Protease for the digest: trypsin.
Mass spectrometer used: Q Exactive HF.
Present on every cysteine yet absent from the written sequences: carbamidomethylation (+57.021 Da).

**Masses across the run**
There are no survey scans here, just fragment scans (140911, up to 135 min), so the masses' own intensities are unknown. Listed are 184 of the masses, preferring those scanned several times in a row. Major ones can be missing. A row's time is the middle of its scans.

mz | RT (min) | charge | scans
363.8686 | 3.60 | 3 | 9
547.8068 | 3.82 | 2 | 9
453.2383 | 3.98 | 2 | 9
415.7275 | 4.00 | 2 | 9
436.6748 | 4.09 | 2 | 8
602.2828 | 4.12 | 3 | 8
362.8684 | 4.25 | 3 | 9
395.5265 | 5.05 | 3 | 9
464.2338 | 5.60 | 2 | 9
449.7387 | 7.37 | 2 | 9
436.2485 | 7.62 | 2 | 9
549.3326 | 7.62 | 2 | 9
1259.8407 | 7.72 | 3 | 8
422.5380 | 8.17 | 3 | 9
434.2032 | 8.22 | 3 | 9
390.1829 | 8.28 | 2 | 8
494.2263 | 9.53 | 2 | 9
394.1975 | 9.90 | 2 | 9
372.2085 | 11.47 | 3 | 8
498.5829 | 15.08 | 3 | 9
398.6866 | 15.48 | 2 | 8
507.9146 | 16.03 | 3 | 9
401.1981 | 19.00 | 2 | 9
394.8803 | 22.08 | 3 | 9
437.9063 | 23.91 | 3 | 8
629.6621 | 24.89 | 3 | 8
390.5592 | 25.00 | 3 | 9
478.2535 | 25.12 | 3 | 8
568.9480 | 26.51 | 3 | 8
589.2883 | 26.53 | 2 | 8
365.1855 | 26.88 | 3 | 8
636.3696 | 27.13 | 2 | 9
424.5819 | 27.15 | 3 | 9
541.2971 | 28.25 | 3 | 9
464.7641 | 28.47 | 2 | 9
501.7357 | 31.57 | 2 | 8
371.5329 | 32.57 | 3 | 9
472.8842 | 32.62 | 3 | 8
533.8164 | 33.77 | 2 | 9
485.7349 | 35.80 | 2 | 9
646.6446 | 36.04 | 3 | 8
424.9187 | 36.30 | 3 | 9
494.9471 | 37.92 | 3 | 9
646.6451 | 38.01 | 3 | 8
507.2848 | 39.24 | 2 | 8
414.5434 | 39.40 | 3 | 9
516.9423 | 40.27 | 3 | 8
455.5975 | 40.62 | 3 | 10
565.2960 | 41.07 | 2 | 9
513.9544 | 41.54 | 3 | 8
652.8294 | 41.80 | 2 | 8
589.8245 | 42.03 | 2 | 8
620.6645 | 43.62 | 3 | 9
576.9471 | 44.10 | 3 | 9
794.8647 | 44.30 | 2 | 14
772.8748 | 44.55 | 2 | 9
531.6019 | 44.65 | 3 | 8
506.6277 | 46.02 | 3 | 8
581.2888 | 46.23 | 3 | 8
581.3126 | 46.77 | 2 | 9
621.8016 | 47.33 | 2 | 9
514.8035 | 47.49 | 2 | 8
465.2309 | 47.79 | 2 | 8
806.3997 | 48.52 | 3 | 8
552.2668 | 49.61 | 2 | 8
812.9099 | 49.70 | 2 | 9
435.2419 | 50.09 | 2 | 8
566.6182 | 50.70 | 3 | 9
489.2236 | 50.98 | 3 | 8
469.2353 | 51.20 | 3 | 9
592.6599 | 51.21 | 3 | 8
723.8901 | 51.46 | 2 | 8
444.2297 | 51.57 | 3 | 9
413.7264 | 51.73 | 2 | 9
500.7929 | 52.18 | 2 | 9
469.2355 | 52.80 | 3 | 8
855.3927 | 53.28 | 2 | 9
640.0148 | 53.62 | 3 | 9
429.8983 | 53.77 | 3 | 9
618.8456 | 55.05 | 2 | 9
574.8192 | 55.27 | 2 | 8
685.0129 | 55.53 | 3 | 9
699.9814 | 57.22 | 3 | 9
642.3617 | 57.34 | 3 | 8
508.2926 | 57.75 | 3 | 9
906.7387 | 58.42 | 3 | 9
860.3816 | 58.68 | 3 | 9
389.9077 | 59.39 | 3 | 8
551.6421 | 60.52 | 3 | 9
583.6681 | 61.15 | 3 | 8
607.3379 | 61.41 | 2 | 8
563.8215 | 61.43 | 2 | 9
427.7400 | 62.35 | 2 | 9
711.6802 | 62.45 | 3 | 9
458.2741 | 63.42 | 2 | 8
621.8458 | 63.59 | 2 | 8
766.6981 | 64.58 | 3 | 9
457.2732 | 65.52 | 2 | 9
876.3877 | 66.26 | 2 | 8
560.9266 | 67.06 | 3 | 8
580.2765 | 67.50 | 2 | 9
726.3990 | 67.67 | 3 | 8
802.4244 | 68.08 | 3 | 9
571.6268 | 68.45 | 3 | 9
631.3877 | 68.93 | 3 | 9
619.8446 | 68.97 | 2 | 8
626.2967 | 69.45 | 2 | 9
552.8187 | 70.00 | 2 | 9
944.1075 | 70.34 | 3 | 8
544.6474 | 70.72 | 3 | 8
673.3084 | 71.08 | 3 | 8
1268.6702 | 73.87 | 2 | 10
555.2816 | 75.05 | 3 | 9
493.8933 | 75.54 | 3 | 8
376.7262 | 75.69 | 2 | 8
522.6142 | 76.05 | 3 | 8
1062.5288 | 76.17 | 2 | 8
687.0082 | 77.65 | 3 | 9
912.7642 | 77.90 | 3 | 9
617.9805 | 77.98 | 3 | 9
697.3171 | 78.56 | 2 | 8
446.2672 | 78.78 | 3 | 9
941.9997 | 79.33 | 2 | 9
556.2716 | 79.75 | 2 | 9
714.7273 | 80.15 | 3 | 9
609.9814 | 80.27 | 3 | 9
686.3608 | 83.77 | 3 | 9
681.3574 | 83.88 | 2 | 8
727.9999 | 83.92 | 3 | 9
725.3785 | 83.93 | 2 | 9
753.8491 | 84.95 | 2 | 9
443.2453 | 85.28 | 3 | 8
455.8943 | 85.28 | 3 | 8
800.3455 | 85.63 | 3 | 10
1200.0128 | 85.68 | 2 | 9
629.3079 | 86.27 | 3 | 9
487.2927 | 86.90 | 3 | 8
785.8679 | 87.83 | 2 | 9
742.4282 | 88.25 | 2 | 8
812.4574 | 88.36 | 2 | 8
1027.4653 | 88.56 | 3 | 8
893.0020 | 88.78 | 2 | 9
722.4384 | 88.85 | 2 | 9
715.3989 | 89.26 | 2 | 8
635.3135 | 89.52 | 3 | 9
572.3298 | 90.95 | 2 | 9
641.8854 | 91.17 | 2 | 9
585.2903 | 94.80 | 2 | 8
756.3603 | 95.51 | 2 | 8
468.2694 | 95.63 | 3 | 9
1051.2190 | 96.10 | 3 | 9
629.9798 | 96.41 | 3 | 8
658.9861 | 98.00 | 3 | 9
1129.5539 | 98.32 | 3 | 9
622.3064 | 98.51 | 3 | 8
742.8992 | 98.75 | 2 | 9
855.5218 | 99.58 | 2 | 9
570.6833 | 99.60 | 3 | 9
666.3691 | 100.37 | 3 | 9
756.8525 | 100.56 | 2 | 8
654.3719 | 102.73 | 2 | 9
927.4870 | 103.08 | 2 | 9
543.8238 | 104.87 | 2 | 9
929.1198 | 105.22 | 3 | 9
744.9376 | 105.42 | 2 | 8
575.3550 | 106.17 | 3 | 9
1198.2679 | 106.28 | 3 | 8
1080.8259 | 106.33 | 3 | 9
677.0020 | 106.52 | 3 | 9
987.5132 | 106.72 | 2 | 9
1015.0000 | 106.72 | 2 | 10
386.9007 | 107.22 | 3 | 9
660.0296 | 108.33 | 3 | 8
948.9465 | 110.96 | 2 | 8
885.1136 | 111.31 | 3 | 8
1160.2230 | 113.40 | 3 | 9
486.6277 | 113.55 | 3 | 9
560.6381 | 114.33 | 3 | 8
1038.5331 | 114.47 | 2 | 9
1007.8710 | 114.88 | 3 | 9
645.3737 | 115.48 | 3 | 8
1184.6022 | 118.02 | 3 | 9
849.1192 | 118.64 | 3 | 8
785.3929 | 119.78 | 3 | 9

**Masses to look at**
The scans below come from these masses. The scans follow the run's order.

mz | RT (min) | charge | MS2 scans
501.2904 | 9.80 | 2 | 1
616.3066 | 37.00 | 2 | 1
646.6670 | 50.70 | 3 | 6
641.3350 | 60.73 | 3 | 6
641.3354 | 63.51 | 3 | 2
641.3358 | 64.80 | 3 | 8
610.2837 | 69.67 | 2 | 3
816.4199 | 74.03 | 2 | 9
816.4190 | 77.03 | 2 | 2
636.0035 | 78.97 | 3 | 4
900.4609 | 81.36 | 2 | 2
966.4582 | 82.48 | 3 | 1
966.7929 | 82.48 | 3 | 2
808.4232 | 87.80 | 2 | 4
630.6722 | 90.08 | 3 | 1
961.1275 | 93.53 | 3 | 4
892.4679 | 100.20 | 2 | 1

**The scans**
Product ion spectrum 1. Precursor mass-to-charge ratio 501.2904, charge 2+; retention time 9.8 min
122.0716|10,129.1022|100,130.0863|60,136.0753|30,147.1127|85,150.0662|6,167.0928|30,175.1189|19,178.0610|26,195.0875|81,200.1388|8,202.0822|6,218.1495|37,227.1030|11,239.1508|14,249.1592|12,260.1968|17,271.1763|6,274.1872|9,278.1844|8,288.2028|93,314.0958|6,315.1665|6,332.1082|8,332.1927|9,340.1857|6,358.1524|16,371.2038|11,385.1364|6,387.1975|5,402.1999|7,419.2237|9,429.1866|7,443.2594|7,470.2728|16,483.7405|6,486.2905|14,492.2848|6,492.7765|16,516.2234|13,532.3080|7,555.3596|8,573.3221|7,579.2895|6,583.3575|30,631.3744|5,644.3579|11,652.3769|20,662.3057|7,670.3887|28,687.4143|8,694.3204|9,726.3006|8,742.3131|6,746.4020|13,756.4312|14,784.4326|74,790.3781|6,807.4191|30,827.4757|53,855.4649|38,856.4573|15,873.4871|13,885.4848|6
Candidate peptides:
1. VRDVLSNAK - 0.99
Interpreted peaks: 129.1022 = y1-H2O, 130.0863 = y1-NH3, 147.1127 = y1, 200.1388 = y2-H2O, 218.1495 = y2, 239.1508 = b2-NH3, 315.1665 = y3-NH3, 332.1927 = y3, 371.2038 = b3, 402.1999 = y4-NH3, 419.2237 = y4, 470.2728 = b4, 492.2848 = precursor-H2O^2, 492.7765 = precursor-NH3^2, 532.3080 = y5, 555.3596 = a5, 583.3575 = b5, 631.3744 = y6, 652.3769 = b6-H2O, 670.3887 = b6, 746.4020 = y7, 756.4312 = a7, 784.4326 = b7, 827.4757 = a8, 855.4649 = b8, 885.4848 = y8-NH3

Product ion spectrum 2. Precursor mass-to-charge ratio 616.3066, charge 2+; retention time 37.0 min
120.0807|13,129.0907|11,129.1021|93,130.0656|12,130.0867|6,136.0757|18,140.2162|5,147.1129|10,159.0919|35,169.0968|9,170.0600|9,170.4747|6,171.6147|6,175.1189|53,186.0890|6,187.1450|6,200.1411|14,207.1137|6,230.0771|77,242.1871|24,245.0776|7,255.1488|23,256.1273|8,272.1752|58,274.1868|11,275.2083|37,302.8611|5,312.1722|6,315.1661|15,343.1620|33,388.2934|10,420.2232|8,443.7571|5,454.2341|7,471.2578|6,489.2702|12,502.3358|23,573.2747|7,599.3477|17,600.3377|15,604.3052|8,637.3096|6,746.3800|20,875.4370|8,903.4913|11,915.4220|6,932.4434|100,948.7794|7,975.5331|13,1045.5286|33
Candidate peptides:
1. WLGESEQQVR - 0.98
Interpreted peaks: 159.0919 = immonium W, 175.1189 = y1, 272.1752 = a2, 274.1868 = y2, 746.3800 = y6, 915.4220 = y8-NH3, 932.4434 = y8, 1045.5286 = y9

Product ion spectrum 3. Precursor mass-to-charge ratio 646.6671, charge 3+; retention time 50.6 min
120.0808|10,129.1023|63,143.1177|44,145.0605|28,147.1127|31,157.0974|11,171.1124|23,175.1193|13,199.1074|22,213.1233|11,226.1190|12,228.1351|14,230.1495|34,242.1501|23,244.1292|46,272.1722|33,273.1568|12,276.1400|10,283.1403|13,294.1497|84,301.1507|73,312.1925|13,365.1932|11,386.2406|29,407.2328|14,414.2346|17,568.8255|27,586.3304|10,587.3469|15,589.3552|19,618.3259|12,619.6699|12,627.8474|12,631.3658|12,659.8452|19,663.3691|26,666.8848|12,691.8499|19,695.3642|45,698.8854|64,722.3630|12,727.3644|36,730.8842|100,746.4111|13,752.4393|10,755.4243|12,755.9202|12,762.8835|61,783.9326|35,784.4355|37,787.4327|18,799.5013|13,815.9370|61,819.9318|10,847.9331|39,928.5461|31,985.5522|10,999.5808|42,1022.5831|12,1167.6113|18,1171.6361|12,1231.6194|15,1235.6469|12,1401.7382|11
Candidate peptides:
1. SGVGIAAM(+31.99)SVMRPELIM(+15.99)K - 0.55
2. SGVGIAAMSVM(+31.99)RPELIM(+15.99)K - 0.30
Interpreted peaks, assuming the first: 129.1023 = y1-H2O, 145.0605 = b2, 147.1127 = y1, 226.1190 = b3-H2O, 230.1495 = y2-CH4SO, 242.1501 = internal-GIA, 244.1292 = b3, 273.1568 = a4, 276.1400 = y2-H2O, 283.1403 = b4-H2O, 294.1497 = y2, 301.1507 = b4, 365.1932 = y6-NH3^2, 386.2406 = a5, 407.2328 = y3, 414.2346 = b5, 659.8452 = y11-CH4SO^2, 691.8499 = y11^2, 695.3642 = y12-CH4SO^2, 727.3644 = y12^2, 730.8842 = y13-CH4SO^2, 746.4111 = y6, 762.8835 = y13^2, 815.9370 = y15-CH4SO^2, 847.9331 = y15^2

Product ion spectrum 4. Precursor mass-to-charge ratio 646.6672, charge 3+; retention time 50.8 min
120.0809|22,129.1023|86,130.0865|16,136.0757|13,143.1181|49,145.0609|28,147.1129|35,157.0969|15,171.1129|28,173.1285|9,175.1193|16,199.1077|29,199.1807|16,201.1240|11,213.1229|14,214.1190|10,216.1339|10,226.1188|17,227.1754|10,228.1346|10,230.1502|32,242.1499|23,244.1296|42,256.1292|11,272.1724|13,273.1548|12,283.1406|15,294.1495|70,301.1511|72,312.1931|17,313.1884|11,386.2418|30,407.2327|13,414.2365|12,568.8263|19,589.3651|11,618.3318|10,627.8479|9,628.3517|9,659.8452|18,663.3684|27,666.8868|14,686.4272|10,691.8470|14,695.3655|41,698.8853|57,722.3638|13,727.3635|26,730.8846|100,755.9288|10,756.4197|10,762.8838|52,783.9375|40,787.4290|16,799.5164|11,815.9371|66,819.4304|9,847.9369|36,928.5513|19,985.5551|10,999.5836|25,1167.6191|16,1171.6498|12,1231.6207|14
Candidate peptides:
1. SGVGIAAM(+31.99)SVMRPELIM(+15.99)K - 0.50
2. SGVGIAAMSVM(+31.99)RPELIM(+15.99)K - 0.40
Interpreted peaks, assuming the first: 129.1023 = y1-H2O, 130.0865 = y1-NH3, 145.0609 = b2, 147.1129 = y1, 214.1190 = internal-GVG, 216.1339 = a3, 226.1188 = b3-H2O, 230.1502 = y2-CH4SO, 242.1499 = internal-GIA, 244.1296 = b3, 273.1548 = a4, 283.1406 = b4-H2O, 294.1495 = y2, 301.1511 = b4, 313.1884 = internal-GIAA, 386.2418 = a5, 407.2327 = y3, 414.2365 = b5, 659.8452 = y11-CH4SO^2, 691.8470 = y11^2, 695.3655 = y12-CH4SO^2, 727.3635 = y12^2, 730.8846 = y13-CH4SO^2, 762.8838 = y13^2, 787.4290 = y14-CH4SO^2, 815.9371 = y15-CH4SO^2, 819.4304 = y14^2, 847.9369 = y15^2

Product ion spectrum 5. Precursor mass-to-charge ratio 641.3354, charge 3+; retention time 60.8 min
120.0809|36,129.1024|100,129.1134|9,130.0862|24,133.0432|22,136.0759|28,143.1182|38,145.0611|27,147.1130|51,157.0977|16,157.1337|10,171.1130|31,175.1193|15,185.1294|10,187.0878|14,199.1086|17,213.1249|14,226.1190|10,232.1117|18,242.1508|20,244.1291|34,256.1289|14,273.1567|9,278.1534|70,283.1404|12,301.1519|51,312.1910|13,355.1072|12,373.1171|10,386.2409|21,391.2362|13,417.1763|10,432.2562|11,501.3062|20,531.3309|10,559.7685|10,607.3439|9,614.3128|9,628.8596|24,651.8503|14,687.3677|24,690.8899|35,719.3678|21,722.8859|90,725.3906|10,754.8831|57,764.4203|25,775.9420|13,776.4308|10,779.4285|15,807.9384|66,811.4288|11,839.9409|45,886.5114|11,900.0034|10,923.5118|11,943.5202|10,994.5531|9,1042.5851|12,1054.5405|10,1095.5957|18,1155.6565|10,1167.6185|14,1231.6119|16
Candidate peptides:
1. SGVGIAAM(+15.99)SVM(+15.99)RPELIMK - 0.99
Interpreted peaks: 129.1024 = y1-H2O, 129.1134 = immonium R, 130.0862 = y1-NH3, 145.0611 = b2, 147.1130 = y1, 226.1190 = b3-H2O, 242.1508 = internal-GIA, 244.1291 = b3, 273.1567 = a4, 278.1534 = y2, 283.1404 = b4-H2O, 301.1519 = b4, 391.2362 = y3, 687.3677 = y12-CH4SO^2, 719.3678 = y12^2, 722.8859 = y13-CH4SO^2, 754.8831 = y13^2, 779.4285 = y14-CH4SO^2, 807.9384 = y15-CH4SO^2, 811.4288 = y14^2, 839.9409 = y15^2, 886.5114 = y7, 1155.6565 = y10-CH4SO

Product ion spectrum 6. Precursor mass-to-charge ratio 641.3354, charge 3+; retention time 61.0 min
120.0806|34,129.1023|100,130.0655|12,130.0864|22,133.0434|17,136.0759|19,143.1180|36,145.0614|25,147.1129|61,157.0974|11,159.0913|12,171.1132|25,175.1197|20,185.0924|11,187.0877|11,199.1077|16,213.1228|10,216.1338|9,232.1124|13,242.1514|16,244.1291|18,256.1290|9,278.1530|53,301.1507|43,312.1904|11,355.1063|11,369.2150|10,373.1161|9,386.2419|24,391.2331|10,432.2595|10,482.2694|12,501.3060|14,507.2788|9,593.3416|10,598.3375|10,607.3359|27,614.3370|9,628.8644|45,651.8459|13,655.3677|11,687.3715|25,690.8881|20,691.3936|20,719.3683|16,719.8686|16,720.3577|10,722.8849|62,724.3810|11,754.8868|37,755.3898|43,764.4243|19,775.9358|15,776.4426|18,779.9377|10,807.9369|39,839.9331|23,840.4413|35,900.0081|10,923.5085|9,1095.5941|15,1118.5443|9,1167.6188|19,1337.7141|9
Same precursor as scan 5 and at about the same time. Recurring here: that scan's b3, b4, y1, y2, y3, y12^2, y13^2 and y15^2.
Candidate peptides:
1. SGVGIAAM(+15.99)SVM(+15.99)RPELIMK - 0.90
Interpreted peaks: 129.1023 = y1-H2O, 130.0864 = y1-NH3, 145.0614 = b2, 147.1129 = y1, 216.1338 = a3, 242.1514 = internal-GIA, 244.1291 = b3, 278.1530 = y2, 301.1507 = b4, 391.2331 = y3, 687.3715 = y12-CH4SO^2, 719.3683 = y12^2, 719.8686 = y12^2 iso1, 722.8849 = y13-CH4SO^2, 754.8868 = y13^2, 755.3898 = y13^2 iso1, 807.9369 = y15-CH4SO^2, 839.9331 = y15^2, 840.4413 = y15^2 iso1

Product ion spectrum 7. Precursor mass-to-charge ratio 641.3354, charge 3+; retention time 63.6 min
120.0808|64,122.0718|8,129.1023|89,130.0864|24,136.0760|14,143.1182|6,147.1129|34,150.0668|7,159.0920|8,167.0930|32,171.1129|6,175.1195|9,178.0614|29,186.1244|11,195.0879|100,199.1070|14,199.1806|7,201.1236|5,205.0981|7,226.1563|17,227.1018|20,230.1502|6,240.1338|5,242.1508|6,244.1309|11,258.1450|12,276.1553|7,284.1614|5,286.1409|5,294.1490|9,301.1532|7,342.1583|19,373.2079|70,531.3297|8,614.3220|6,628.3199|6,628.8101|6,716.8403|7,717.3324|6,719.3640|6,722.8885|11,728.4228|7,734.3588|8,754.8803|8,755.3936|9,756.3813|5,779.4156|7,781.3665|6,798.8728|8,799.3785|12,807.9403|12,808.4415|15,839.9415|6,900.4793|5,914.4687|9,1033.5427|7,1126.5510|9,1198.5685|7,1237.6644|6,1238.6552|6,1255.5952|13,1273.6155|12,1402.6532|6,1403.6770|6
The same precursor as scan 5, but 3 min later. A modification may sit on another residue here, which would move the fragments between the two sites. Recurring here: that scan's b3, b4, y1, y12^2, y13^2 and y15^2.
Candidate peptides:
1. SGVGIAAM(+15.99)SVMRPELIM(+15.99)K - 0.65
2. SGVGIAAMSVM(+15.99)RPELIM(+15.99)K - 0.20
Interpreted peaks, assuming the first: 129.1023 = y1-H2O, 130.0864 = y1-NH3, 147.1129 = y1, 230.1502 = y2-CH4SO, 244.1309 = b3, 294.1490 = y2, 301.1532 = b4, 628.3199 = b13-H2O^2, 628.8101 = b13-NH3^2, 719.3640 = y12^2, 722.8885 = y13-CH4SO^2, 754.8803 = y13^2, 807.9403 = y15-CH4SO^2, 808.4415 = y15-CH4SO^2 iso1, 839.9415 = y15^2, 1033.5427 = y8, 1273.6155 = b13

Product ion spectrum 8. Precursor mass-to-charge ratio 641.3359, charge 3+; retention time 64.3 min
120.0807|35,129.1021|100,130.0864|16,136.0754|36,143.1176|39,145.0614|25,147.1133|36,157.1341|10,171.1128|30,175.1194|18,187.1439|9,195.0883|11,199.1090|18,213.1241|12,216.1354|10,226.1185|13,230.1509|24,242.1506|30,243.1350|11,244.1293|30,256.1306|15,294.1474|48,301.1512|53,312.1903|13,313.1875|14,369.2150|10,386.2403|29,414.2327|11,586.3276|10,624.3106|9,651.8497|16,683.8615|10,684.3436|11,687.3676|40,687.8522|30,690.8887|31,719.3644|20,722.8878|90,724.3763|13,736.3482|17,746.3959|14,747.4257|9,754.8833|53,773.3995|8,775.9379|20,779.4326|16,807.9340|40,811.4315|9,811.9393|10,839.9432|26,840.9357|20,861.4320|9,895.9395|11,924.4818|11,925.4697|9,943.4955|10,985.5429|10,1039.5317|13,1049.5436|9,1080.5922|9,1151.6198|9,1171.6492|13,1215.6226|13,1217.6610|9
Same precursor as scan 5, but 3 min later. A modification may sit on another residue here, which would move the fragments between the two sites. Recurring here: that scan's b2, b3, b4, y1, y12^2, y13^2, y14^2 and y15^2.
Candidate peptides:
1. SGVGIAAMSVM(+15.99)RPELIM(+15.99)K - 0.70
2. SGVGIAAM(+15.99)SVMRPELIM(+15.99)K - 0.25
Interpreted peaks, assuming the first: 129.1021 = y1-H2O, 130.0864 = y1-NH3, 145.0614 = b2, 147.1133 = y1, 216.1354 = a3, 226.1185 = b3-H2O, 230.1509 = y2-CH4SO, 242.1506 = internal-GIA, 244.1293 = b3, 294.1474 = y2, 301.1512 = b4, 313.1875 = internal-GIAA, 386.2403 = a5, 414.2327 = b5, 651.8497 = y11-CH4SO^2, 683.8615 = y11^2, 687.3676 = y12-CH4SO^2, 719.3644 = y12^2, 722.8878 = y13-CH4SO^2, 754.8833 = y13^2, 779.4326 = y14-CH4SO^2, 811.4315 = y14^2, 811.9393 = y14^2 iso1, 839.9432 = y15^2, 1049.5436 = y8, 1171.6492 = y10-CH4SO, 1217.6610 = y10-H2O

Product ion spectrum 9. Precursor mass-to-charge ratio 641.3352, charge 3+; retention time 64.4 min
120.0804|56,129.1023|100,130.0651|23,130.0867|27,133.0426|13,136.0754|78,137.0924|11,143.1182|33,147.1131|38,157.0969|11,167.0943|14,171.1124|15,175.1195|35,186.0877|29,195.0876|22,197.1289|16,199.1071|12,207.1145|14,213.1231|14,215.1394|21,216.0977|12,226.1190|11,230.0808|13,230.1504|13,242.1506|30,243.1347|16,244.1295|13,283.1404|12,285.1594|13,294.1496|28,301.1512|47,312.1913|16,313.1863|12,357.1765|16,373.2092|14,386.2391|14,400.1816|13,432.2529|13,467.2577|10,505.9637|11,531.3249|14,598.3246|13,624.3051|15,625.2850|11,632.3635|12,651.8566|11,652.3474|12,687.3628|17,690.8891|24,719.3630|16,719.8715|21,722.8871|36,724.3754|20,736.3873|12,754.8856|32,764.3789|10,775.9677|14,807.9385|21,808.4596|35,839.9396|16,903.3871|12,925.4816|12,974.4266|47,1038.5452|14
Candidate peptides:
1. SGVGIAAM(+15.99)SVMRPELIM(+15.99)K - 0.45
2. SGVGIAAMSVM(+15.99)RPELIM(+15.99)K - 0.40
3. SGVGIAAM(+15.99)SVM(+15.99)RPELIMK - 0.05
Interpreted peaks, assuming the first: 129.1023 = y1-H2O, 130.0867 = y1-NH3, 147.1131 = y1, 226.1190 = b3-H2O, 230.1504 = y2-CH4SO, 244.1295 = b3, 283.1404 = b4-H2O, 294.1496 = y2, 301.1512 = b4, 467.2577 = b6-H2O, 719.3630 = y12^2, 722.8871 = y13-CH4SO^2, 754.8856 = y13^2, 807.9385 = y15-CH4SO^2, 839.9396 = y15^2

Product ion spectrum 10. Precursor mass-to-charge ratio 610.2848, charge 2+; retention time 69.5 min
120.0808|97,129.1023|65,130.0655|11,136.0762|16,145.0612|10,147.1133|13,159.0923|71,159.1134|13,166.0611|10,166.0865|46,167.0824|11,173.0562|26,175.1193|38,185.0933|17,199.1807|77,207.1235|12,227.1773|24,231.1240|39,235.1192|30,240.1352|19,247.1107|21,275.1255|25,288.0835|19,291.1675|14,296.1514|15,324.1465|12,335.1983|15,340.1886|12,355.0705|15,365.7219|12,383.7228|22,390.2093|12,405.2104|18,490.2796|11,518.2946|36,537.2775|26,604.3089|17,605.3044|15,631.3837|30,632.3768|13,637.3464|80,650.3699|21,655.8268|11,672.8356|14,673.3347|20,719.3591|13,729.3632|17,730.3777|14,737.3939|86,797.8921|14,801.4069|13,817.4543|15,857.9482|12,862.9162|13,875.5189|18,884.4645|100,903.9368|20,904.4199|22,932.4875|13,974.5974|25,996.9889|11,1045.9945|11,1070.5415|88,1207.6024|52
Candidate peptides:
1. DGDDWILNGSK - 0.99
Interpreted peaks: 129.1023 = y1-H2O, 145.0612 = a2, 147.1133 = y1, 159.0923 = immonium W, 173.0562 = b2, 288.0835 = b3, 291.1675 = y3, 405.2104 = y4, 518.2946 = y5, 631.3837 = y6, 817.4543 = y7, 932.4875 = y8
Likely co-fragmented peptide: LLEKHHWFSLFNTR (3+, m/z 609.99): 175.1193 = y1, 227.1773 = b2, 390.2093 = y3, 537.2775 = y4, 737.3939 = y6, 884.4645 = y7, 1070.5415 = y8, 1207.6024 = y9

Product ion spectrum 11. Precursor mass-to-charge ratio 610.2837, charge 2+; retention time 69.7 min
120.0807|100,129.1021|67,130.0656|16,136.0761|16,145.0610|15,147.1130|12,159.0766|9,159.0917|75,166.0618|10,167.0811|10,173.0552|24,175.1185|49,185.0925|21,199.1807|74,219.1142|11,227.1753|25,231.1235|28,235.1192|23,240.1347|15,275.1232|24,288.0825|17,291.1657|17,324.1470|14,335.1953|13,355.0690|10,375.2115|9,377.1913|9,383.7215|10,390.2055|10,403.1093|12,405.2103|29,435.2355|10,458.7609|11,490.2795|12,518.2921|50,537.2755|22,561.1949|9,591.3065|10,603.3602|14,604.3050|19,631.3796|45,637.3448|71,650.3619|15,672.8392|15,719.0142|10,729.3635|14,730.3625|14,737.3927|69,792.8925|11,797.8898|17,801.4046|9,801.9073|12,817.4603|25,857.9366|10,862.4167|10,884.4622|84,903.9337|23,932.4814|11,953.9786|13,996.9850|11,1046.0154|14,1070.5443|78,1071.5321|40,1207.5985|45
Same precursor as scan 10 and at about the same time. Recurring here: that scan's b3, y1, y3, y4, y5, y6, y7 and y8.
Candidate peptides:
1. DGDDWILNGSK - 0.99
Interpreted peaks: 129.1021 = y1-H2O, 145.0610 = a2, 147.1130 = y1, 159.0917 = immonium W, 173.0552 = b2, 288.0825 = b3, 291.1657 = y3, 403.1093 = b4, 405.2103 = y4, 518.2921 = y5, 631.3796 = y6, 817.4603 = y7, 932.4814 = y8
Likely co-fragmented peptide: LLEKHHWFSLFNTR (3+, m/z 609.99): 175.1185 = y1, 227.1753 = b2, 537.2755 = y4, 650.3619 = y5, 737.3927 = y6, 884.4622 = y7, 1070.5443 = y8, 1207.5985 = y9

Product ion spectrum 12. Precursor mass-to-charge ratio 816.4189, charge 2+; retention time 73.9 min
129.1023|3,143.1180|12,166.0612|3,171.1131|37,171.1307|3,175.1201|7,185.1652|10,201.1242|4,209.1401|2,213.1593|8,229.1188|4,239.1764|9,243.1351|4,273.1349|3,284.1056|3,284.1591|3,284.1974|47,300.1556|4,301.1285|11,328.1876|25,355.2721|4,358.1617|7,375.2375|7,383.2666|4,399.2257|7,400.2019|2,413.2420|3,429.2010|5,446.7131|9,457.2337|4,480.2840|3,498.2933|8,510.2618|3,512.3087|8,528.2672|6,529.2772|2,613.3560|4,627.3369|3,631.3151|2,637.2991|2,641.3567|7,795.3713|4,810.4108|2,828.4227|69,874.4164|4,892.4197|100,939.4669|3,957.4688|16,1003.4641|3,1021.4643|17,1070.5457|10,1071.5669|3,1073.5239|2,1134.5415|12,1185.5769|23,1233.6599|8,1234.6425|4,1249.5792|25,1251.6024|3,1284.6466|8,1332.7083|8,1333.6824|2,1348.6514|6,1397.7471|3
Candidate peptides:
1. AVLVDLEPGTM(+31.99)EAVR - 0.85
Interpreted peaks: 143.1180 = a2, 171.1131 = b2, 175.1201 = y1, 185.1652 = internal-VL-CO, 201.1242 = internal-DL-CO, 213.1593 = internal-VL, 229.1188 = internal-DL, 243.1351 = internal-LE, 284.1974 = b3, 300.1556 = internal-EAV, 328.1876 = internal-LVD, 355.2721 = a4, 358.1617 = internal-DLE, 383.2666 = b4, 446.7131 = y8^2, 457.2337 = internal-VDLE, 480.2840 = b5-H2O, 498.2933 = b5, 637.2991 = y5, 795.3713 = y7, 874.4164 = y8-H2O, 892.4197 = y8, 1003.4641 = y9-H2O, 1021.4643 = y9, 1134.5415 = y10, 1249.5792 = y11, 1348.6514 = y12

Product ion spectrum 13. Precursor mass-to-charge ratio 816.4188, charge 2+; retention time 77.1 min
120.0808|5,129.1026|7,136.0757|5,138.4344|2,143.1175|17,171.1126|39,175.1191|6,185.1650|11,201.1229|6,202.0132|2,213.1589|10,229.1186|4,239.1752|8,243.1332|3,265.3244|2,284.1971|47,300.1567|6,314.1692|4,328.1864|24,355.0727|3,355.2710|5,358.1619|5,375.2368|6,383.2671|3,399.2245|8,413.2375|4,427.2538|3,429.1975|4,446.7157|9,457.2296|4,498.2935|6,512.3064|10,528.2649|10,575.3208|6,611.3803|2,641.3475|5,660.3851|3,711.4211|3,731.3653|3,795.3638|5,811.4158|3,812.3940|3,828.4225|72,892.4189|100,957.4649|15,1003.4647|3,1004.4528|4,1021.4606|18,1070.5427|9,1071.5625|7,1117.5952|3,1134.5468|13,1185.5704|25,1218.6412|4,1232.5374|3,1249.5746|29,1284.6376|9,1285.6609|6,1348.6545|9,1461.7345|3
The same precursor as scan 12, but 3 min later. Recurring here: that scan's y1, y7, y8, y8^2, y9, y10, y11 and y12.
Candidate peptides:
1. AVLVDLEPGTM(+31.99)EAVR - 0.85
Interpreted peaks: 143.1175 = a2, 171.1126 = b2, 175.1191 = y1, 185.1650 = internal-VL-CO, 201.1229 = internal-DL-CO, 213.1589 = internal-VL, 229.1186 = internal-DL, 243.1332 = internal-LE, 284.1971 = b3, 300.1567 = internal-EAV, 328.1864 = internal-LVD, 355.2710 = a4, 358.1619 = internal-DLE, 383.2671 = b4, 427.2538 = internal-VLVD, 446.7157 = y8^2, 457.2296 = internal-VDLE, 498.2935 = b5, 611.3803 = b6, 731.3653 = y13^2, 795.3638 = y7, 892.4189 = y8, 1003.4647 = y9-H2O, 1021.4606 = y9, 1134.5468 = y10, 1232.5374 = y11-NH3, 1249.5746 = y11, 1348.6545 = y12, 1461.7345 = y13

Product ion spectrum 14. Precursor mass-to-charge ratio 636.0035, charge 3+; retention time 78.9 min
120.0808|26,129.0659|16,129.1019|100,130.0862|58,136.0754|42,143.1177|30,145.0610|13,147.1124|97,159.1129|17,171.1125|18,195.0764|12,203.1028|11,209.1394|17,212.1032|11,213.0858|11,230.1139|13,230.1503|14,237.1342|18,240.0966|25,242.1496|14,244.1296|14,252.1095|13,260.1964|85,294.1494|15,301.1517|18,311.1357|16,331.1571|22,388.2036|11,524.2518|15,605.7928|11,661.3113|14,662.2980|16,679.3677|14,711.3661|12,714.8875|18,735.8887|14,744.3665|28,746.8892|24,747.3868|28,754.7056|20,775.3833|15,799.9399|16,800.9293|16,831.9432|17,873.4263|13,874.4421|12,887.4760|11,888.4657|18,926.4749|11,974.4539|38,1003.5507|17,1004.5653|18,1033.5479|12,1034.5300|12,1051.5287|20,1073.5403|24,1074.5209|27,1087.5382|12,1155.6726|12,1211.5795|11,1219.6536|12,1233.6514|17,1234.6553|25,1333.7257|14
Against scan 5, the neutral mass is about 16.00 Da lighter. Recurring here: that scan's b2, b3, b4 and y1. Moved by the same mass, divided by the ion's charge: scan 5's y12^2 to 711.3661, y13^2 to 746.8892, y15^2 to 831.9432.
Candidate peptides:
1. SGVGIAAMSVMRPELIM(+15.99)K - 0.90
2. SGVGIAAMSVM(+15.99)RPELIMK - 0.05
Interpreted peaks, assuming the first: 129.1019 = y1-H2O, 130.0862 = y1-NH3, 145.0610 = b2, 147.1124 = y1, 230.1503 = y2-CH4SO, 242.1496 = internal-GIA, 244.1296 = b3, 294.1494 = y2, 301.1517 = b4, 679.3677 = y12-CH4SO^2, 711.3661 = y12^2, 714.8875 = y13-CH4SO^2, 746.8892 = y13^2, 747.3868 = y13^2 iso1, 799.9399 = y15-CH4SO^2, 831.9432 = y15^2, 1033.5479 = y8, 1219.6536 = y10

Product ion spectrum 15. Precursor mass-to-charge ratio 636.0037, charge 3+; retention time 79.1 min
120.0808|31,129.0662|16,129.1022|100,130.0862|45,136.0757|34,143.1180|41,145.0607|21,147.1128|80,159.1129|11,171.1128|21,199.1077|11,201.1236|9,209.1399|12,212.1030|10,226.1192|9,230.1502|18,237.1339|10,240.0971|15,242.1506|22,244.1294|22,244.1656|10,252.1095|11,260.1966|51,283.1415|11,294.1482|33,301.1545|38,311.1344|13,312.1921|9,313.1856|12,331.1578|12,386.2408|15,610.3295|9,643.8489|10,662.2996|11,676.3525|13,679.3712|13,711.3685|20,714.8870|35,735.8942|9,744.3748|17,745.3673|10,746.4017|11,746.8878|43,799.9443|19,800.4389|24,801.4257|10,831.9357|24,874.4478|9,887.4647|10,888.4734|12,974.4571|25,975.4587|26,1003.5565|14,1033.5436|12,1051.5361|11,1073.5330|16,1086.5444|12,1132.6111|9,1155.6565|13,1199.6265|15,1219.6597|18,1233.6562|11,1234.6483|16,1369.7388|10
The same precursor as scan 14 and at about the same time. Recurring here: scan 14's b4, y1, y2, y8, y10, y12^2, y13^2 and y15^2.
Candidate peptides:
1. SGVGIAAMSVMRPELIM(+15.99)K - 0.99
Interpreted peaks: 129.1022 = y1-H2O, 130.0862 = y1-NH3, 145.0607 = b2, 147.1128 = y1, 226.1192 = b3-H2O, 230.1502 = y2-CH4SO, 242.1506 = internal-GIA, 244.1294 = b3, 283.1415 = b4-H2O, 294.1482 = y2, 301.1545 = b4, 313.1856 = internal-GIAA, 610.3295 = y10^2, 679.3712 = y12-CH4SO^2, 711.3685 = y12^2, 714.8870 = y13-CH4SO^2, 746.8878 = y13^2, 799.9443 = y15-CH4SO^2, 800.4389 = y15-CH4SO^2 iso1, 831.9357 = y15^2, 1033.5436 = y8, 1132.6111 = y9, 1155.6565 = y10-CH4SO, 1219.6597 = y10

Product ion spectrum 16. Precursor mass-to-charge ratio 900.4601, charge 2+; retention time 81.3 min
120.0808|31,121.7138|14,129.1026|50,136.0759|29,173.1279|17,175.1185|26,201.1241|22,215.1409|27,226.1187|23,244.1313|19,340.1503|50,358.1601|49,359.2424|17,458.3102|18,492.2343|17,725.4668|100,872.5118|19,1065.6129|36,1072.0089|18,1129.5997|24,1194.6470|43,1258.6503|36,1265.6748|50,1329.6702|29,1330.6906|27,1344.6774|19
Candidate peptides:
1. EIDIAEQEM(+15.99)PGIVALR - 0.99
Interpreted peaks: 175.1185 = y1, 215.1409 = a2, 340.1503 = b3-H2O, 358.1601 = b3, 359.2424 = y3, 458.3102 = y4, 725.4668 = y7, 872.5118 = y8, 1129.5997 = y10, 1194.6470 = y11-CH4SO, 1258.6503 = y11, 1329.6702 = y12

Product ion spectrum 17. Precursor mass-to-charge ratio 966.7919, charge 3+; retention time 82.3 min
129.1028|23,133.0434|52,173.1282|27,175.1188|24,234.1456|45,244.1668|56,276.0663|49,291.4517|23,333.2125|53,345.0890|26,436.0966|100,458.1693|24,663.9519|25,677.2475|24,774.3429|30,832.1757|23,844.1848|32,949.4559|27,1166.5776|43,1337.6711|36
Candidate peptides:
1. CDCLQGFQLTHSLGGGTGSGM(+15.99)GTLIVSK picked at isotope +1 - 0.30
2. CDCLQGFQLTHSLGGGTGSGM(+15.99)GTLLVSK picked at isotope +1 - 0.30
Interpreted peaks, assuming the first: 129.1028 = y1-H2O, 133.0434 = a1, 234.1456 = y2, 276.0663 = b2, 333.2125 = y3, 436.0966 = b3, 677.2475 = b5, 1166.5776 = y24-NH3^2, 1337.6711 = y15

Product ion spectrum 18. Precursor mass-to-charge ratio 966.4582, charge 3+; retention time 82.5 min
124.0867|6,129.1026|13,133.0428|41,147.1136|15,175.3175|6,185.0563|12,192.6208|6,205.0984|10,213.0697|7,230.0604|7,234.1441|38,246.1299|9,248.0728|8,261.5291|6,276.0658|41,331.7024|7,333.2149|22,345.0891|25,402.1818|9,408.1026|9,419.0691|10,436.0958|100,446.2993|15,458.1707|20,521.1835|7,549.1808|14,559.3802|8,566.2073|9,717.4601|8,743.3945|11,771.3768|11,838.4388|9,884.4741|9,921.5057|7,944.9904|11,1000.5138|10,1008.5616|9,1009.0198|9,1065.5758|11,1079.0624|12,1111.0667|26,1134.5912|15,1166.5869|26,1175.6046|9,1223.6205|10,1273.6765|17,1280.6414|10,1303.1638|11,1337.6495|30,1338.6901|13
Candidate peptides:
1. CDCLQGFQLTHSLGGGTGSGM(+15.99)GTLIVSK - 0.50
2. CDCLQGFQLTHSLGGGTGSGM(+15.99)GTLLVSK - 0.50
Interpreted peaks, assuming the first: 129.1026 = y1-H2O, 133.0428 = a1, 147.1136 = y1, 205.0984 = internal-GF, 234.1441 = y2, 248.0728 = a2, 276.0658 = b2, 333.2149 = y3, 402.1818 = internal-CLQ, 408.1026 = a3, 436.0958 = b3, 446.2993 = y4, 521.1835 = a4, 549.1808 = b4, 559.3802 = y5, 717.4601 = y7, 921.5057 = y9, 944.9904 = y20^2, 1000.5138 = y21-NH3^2, 1009.0198 = y21^2, 1065.5758 = y11, 1079.0624 = y23-CH4SO^2, 1111.0667 = y23^2, 1166.5869 = y12, 1223.6205 = y13, 1273.6765 = y15-CH4SO, 1280.6414 = y14, 1303.1638 = y26-NH3^2, 1337.6495 = y15

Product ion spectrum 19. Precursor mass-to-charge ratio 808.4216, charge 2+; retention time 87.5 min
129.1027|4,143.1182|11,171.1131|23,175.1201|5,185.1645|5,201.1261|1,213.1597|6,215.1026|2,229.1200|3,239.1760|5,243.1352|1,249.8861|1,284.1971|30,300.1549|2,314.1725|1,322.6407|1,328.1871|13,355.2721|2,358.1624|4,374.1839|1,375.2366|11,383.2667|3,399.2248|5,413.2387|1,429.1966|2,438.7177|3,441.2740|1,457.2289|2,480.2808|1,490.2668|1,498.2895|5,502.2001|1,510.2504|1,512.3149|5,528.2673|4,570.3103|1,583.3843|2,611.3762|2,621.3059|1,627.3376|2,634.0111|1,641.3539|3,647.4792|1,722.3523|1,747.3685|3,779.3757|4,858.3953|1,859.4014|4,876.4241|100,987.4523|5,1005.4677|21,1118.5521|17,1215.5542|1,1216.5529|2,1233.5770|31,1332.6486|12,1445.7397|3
Relative to scan 13, this peptide measures about 15.99 Da lighter. Shared peaks include scan 13's b2, b3, b4, b5, b6 and y1. Moved by the same mass, divided by the ion's charge: that scan's y7 to 779.3757, y8 to 876.4241, y8^2 to 438.7177, y9 to 1005.4677, y10 to 1118.5521.
Candidate peptides:
1. AVLVDLEPGTM(+15.99)EAVR - 0.99
Interpreted peaks: 143.1182 = a2, 171.1131 = b2, 175.1201 = y1, 185.1645 = internal-VL-CO, 213.1597 = internal-VL, 215.1026 = internal-VD, 229.1200 = internal-DL, 243.1352 = internal-LE, 284.1971 = b3, 300.1549 = internal-EAV, 328.1871 = internal-LVD, 355.2721 = a4, 358.1624 = internal-DLE, 383.2667 = b4, 438.7177 = y8^2, 441.2740 = internal-LVDL, 457.2289 = internal-VDLE, 480.2808 = b5-H2O, 498.2895 = b5, 583.3843 = a6, 611.3762 = b6, 621.3059 = y5, 722.3523 = y6, 779.3757 = y7, 859.4014 = y8-NH3, 876.4241 = y8, 987.4523 = y9-H2O, 1005.4677 = y9, 1118.5521 = y10, 1215.5542 = y11-H2O, 1216.5529 = y11-NH3, 1233.5770 = y11, 1332.6486 = y12, 1445.7397 = y13

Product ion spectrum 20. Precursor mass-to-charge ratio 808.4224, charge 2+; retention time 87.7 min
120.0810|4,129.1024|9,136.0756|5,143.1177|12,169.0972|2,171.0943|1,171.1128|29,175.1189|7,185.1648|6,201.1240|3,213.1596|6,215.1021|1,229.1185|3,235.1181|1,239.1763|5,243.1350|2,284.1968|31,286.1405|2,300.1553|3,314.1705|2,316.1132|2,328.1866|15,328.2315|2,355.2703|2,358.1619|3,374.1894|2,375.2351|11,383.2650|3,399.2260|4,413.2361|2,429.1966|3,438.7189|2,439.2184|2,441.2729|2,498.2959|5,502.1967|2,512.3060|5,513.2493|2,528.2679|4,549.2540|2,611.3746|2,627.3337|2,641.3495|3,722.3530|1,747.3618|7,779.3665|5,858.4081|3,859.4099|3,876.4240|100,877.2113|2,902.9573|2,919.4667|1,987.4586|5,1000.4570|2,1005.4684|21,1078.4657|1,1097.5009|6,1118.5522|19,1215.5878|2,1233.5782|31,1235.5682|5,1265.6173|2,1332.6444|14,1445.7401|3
Same precursor as scan 19 and at about the same time. The peaks in common include that scan's y7, y8, y8^2, y9, y10, y11, y12 and y13.
Candidate peptides:
1. AVLVDLEPGTM(+15.99)EAVR - 0.99
Interpreted peaks: 143.1177 = a2, 171.1128 = b2, 175.1189 = y1, 185.1648 = internal-VL-CO, 201.1240 = internal-DL-CO, 213.1596 = internal-VL, 215.1021 = internal-VD, 229.1185 = internal-DL, 243.1350 = internal-LE, 284.1968 = b3, 300.1553 = internal-EAV, 328.1866 = internal-LVD, 355.2703 = a4, 358.1619 = internal-DLE, 383.2650 = b4, 438.7189 = y8^2, 441.2729 = internal-LVDL, 498.2959 = b5, 611.3746 = b6, 722.3530 = y6, 779.3665 = y7, 858.4081 = y8-H2O, 876.4240 = y8, 987.4586 = y9-H2O, 1005.4684 = y9, 1118.5522 = y10, 1233.5782 = y11, 1332.6444 = y12, 1445.7401 = y13

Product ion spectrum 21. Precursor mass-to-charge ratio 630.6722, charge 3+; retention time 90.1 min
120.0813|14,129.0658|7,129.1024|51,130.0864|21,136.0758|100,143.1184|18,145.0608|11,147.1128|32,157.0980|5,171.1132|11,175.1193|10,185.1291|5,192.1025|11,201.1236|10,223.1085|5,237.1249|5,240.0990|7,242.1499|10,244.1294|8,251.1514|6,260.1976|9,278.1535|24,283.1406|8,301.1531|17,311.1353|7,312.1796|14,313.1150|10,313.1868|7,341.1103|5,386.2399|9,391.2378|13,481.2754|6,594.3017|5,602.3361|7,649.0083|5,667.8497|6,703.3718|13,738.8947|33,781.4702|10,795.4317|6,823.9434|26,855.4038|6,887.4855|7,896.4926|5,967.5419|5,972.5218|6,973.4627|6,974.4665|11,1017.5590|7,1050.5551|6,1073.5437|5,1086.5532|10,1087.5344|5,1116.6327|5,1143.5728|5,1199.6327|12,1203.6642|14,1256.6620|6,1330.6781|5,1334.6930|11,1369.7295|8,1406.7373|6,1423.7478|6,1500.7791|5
Relative to scan 14, this peptide measures about 15.99 Da lighter. The peaks in common include scan 14's b2, b3, b4 and y1. Moved by the same mass, divided by the ion's charge: scan 14's y2 to 278.1535, y8 to 1017.5590, y10 to 1203.6642, y12^2 to 703.3718, y13^2 to 738.8947.
Candidate peptides:
1. SGVGIAAMSVMRPELIMK - 0.99
Interpreted peaks: 129.1024 = y1-H2O, 130.0864 = y1-NH3, 145.0608 = b2, 147.1128 = y1, 242.1499 = internal-GIA, 244.1294 = b3, 278.1535 = y2, 283.1406 = b4-H2O, 301.1531 = b4, 313.1868 = internal-GIAA, 391.2378 = y3, 602.3361 = y10^2, 667.8497 = y11^2, 703.3718 = y12^2, 738.8947 = y13^2, 795.4317 = y14^2, 823.9434 = y15^2, 1017.5590 = y8, 1116.6327 = y9, 1143.5728 = b12-NH3, 1203.6642 = y10, 1334.6930 = y11

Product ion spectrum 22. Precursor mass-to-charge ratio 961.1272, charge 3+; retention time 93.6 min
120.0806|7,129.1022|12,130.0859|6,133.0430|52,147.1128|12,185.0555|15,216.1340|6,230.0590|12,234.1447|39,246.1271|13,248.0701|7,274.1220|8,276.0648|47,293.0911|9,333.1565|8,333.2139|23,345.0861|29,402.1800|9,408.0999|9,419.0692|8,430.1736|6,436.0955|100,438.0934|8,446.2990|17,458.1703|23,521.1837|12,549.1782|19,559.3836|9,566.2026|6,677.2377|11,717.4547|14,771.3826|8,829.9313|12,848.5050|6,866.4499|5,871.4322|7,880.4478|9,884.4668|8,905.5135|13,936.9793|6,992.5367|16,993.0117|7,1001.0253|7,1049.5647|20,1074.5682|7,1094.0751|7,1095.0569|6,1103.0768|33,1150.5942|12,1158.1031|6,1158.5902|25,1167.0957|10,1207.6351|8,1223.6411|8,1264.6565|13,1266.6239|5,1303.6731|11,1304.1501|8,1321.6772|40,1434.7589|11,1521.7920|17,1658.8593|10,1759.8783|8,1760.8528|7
Candidate peptides:
1. CDCLQGFQLTHSLGGGTGSGMGTLIVSK - 0.50
2. CDCLQGFQLTHSLGGGTGSGMGTLLVSK - 0.50
Interpreted peaks, assuming the first: 120.0806 = immonium F, 129.1022 = y1-H2O, 130.0859 = y1-NH3, 133.0430 = a1, 147.1128 = y1, 216.1340 = y2-H2O, 234.1447 = y2, 246.1271 = internal-CL-CO, 248.0701 = a2, 274.1220 = internal-CL, 276.0648 = b2, 333.1565 = internal-QGF, 333.2139 = y3, 402.1800 = internal-CLQ, 408.0999 = a3, 436.0955 = b3, 446.2990 = y4, 521.1837 = a4, 549.1782 = b4, 559.3836 = y5, 677.2377 = b5, 717.4547 = y7, 829.9313 = y18^2, 880.4478 = y19^2, 905.5135 = y9, 992.5367 = y10, 1001.0253 = y21^2, 1049.5647 = y11, 1074.5682 = y22^2, 1094.0751 = y23-H2O^2, 1103.0768 = y23^2, 1158.1031 = y24-H2O^2, 1158.5902 = y24-NH3^2, 1167.0957 = y24^2, 1207.6351 = y13, 1223.6411 = y25^2, 1264.6565 = y14, 1303.6731 = y26^2, 1321.6772 = y15, 1434.7589 = y16, 1521.7920 = y17, 1658.8593 = y18, 1759.8783 = y19

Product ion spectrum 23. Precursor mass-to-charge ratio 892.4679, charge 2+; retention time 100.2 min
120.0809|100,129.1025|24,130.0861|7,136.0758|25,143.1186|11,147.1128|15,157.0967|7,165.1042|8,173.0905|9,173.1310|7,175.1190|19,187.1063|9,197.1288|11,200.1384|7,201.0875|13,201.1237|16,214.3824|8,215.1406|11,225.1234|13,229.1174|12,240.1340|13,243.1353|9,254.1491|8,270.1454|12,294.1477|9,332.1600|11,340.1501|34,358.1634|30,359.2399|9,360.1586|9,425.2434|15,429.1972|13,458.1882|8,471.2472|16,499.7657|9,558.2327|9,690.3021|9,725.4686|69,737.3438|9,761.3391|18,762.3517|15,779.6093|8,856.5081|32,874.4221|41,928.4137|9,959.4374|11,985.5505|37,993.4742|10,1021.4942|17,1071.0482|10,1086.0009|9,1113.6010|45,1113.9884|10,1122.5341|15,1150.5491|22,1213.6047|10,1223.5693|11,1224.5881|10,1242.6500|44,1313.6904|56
Compared with scan 16, this peptide measures about 15.98 Da lighter. Shared peaks include that scan's b3, y1, y3 and y7. Shifted by that mass: scan 16's y8 to 856.5081, y10 to 1113.6010, y11 to 1242.6500, y12 to 1313.6904.
Candidate peptides:
1. EIDIAEQEMPGIVALR - 0.99
Interpreted peaks: 173.0905 = internal-AE-CO, 175.1190 = y1, 201.0875 = internal-AE, 201.1237 = internal-ID-CO, 215.1406 = a2, 225.1234 = b2-H2O, 229.1174 = internal-ID, 243.1353 = b2, 340.1501 = b3-H2O, 358.1634 = b3, 359.2399 = y3, 429.1972 = internal-DIAE, 458.1882 = internal-AEQE, 471.2472 = b4, 725.4686 = y7, 856.5081 = y8, 985.5505 = y9, 1113.6010 = y10, 1242.6500 = y11, 1313.6904 = y12

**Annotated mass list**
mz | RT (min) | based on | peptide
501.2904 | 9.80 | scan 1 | VRDVLSNAK
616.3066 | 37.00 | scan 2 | WLGESEQQVR
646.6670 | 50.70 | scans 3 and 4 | SGVGIAAM(+31.99)SVMRPELIM(+15.99)K (site uncertain)
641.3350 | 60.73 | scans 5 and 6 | SGVGIAAM(+15.99)SVM(+15.99)RPELIMK
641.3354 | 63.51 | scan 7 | SGVGIAAM(+15.99)SVMRPELIM(+15.99)K (site uncertain)
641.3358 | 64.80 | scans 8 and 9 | SGVGIAAMSVM(+15.99)RPELIM(+15.99)K (site uncertain)
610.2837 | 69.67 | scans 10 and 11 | DGDDWILNGSK
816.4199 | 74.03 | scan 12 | AVLVDLEPGTM(+31.99)EAVR
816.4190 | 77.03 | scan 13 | AVLVDLEPGTM(+31.99)EAVR
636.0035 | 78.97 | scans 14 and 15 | SGVGIAAMSVMRPELIM(+15.99)K
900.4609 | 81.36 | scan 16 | EIDIAEQEM(+15.99)PGIVALR
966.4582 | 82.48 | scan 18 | CDCLQGFQLTHSLGGGTGSGM(+15.99)GTLIVSK (I or L uncertain)
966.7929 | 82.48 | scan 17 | CDCLQGFQLTHSLGGGTGSGM(+15.99)GTLIVSK picked at isotope +1 (only a guess)
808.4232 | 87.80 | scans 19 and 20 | AVLVDLEPGTM(+15.99)EAVR
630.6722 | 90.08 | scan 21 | SGVGIAAMSVMRPELIMK
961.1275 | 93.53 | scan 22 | CDCLQGFQLTHSLGGGTGSGMGTLIVSK (I or L uncertain)
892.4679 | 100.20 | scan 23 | EIDIAEQEMPGIVALR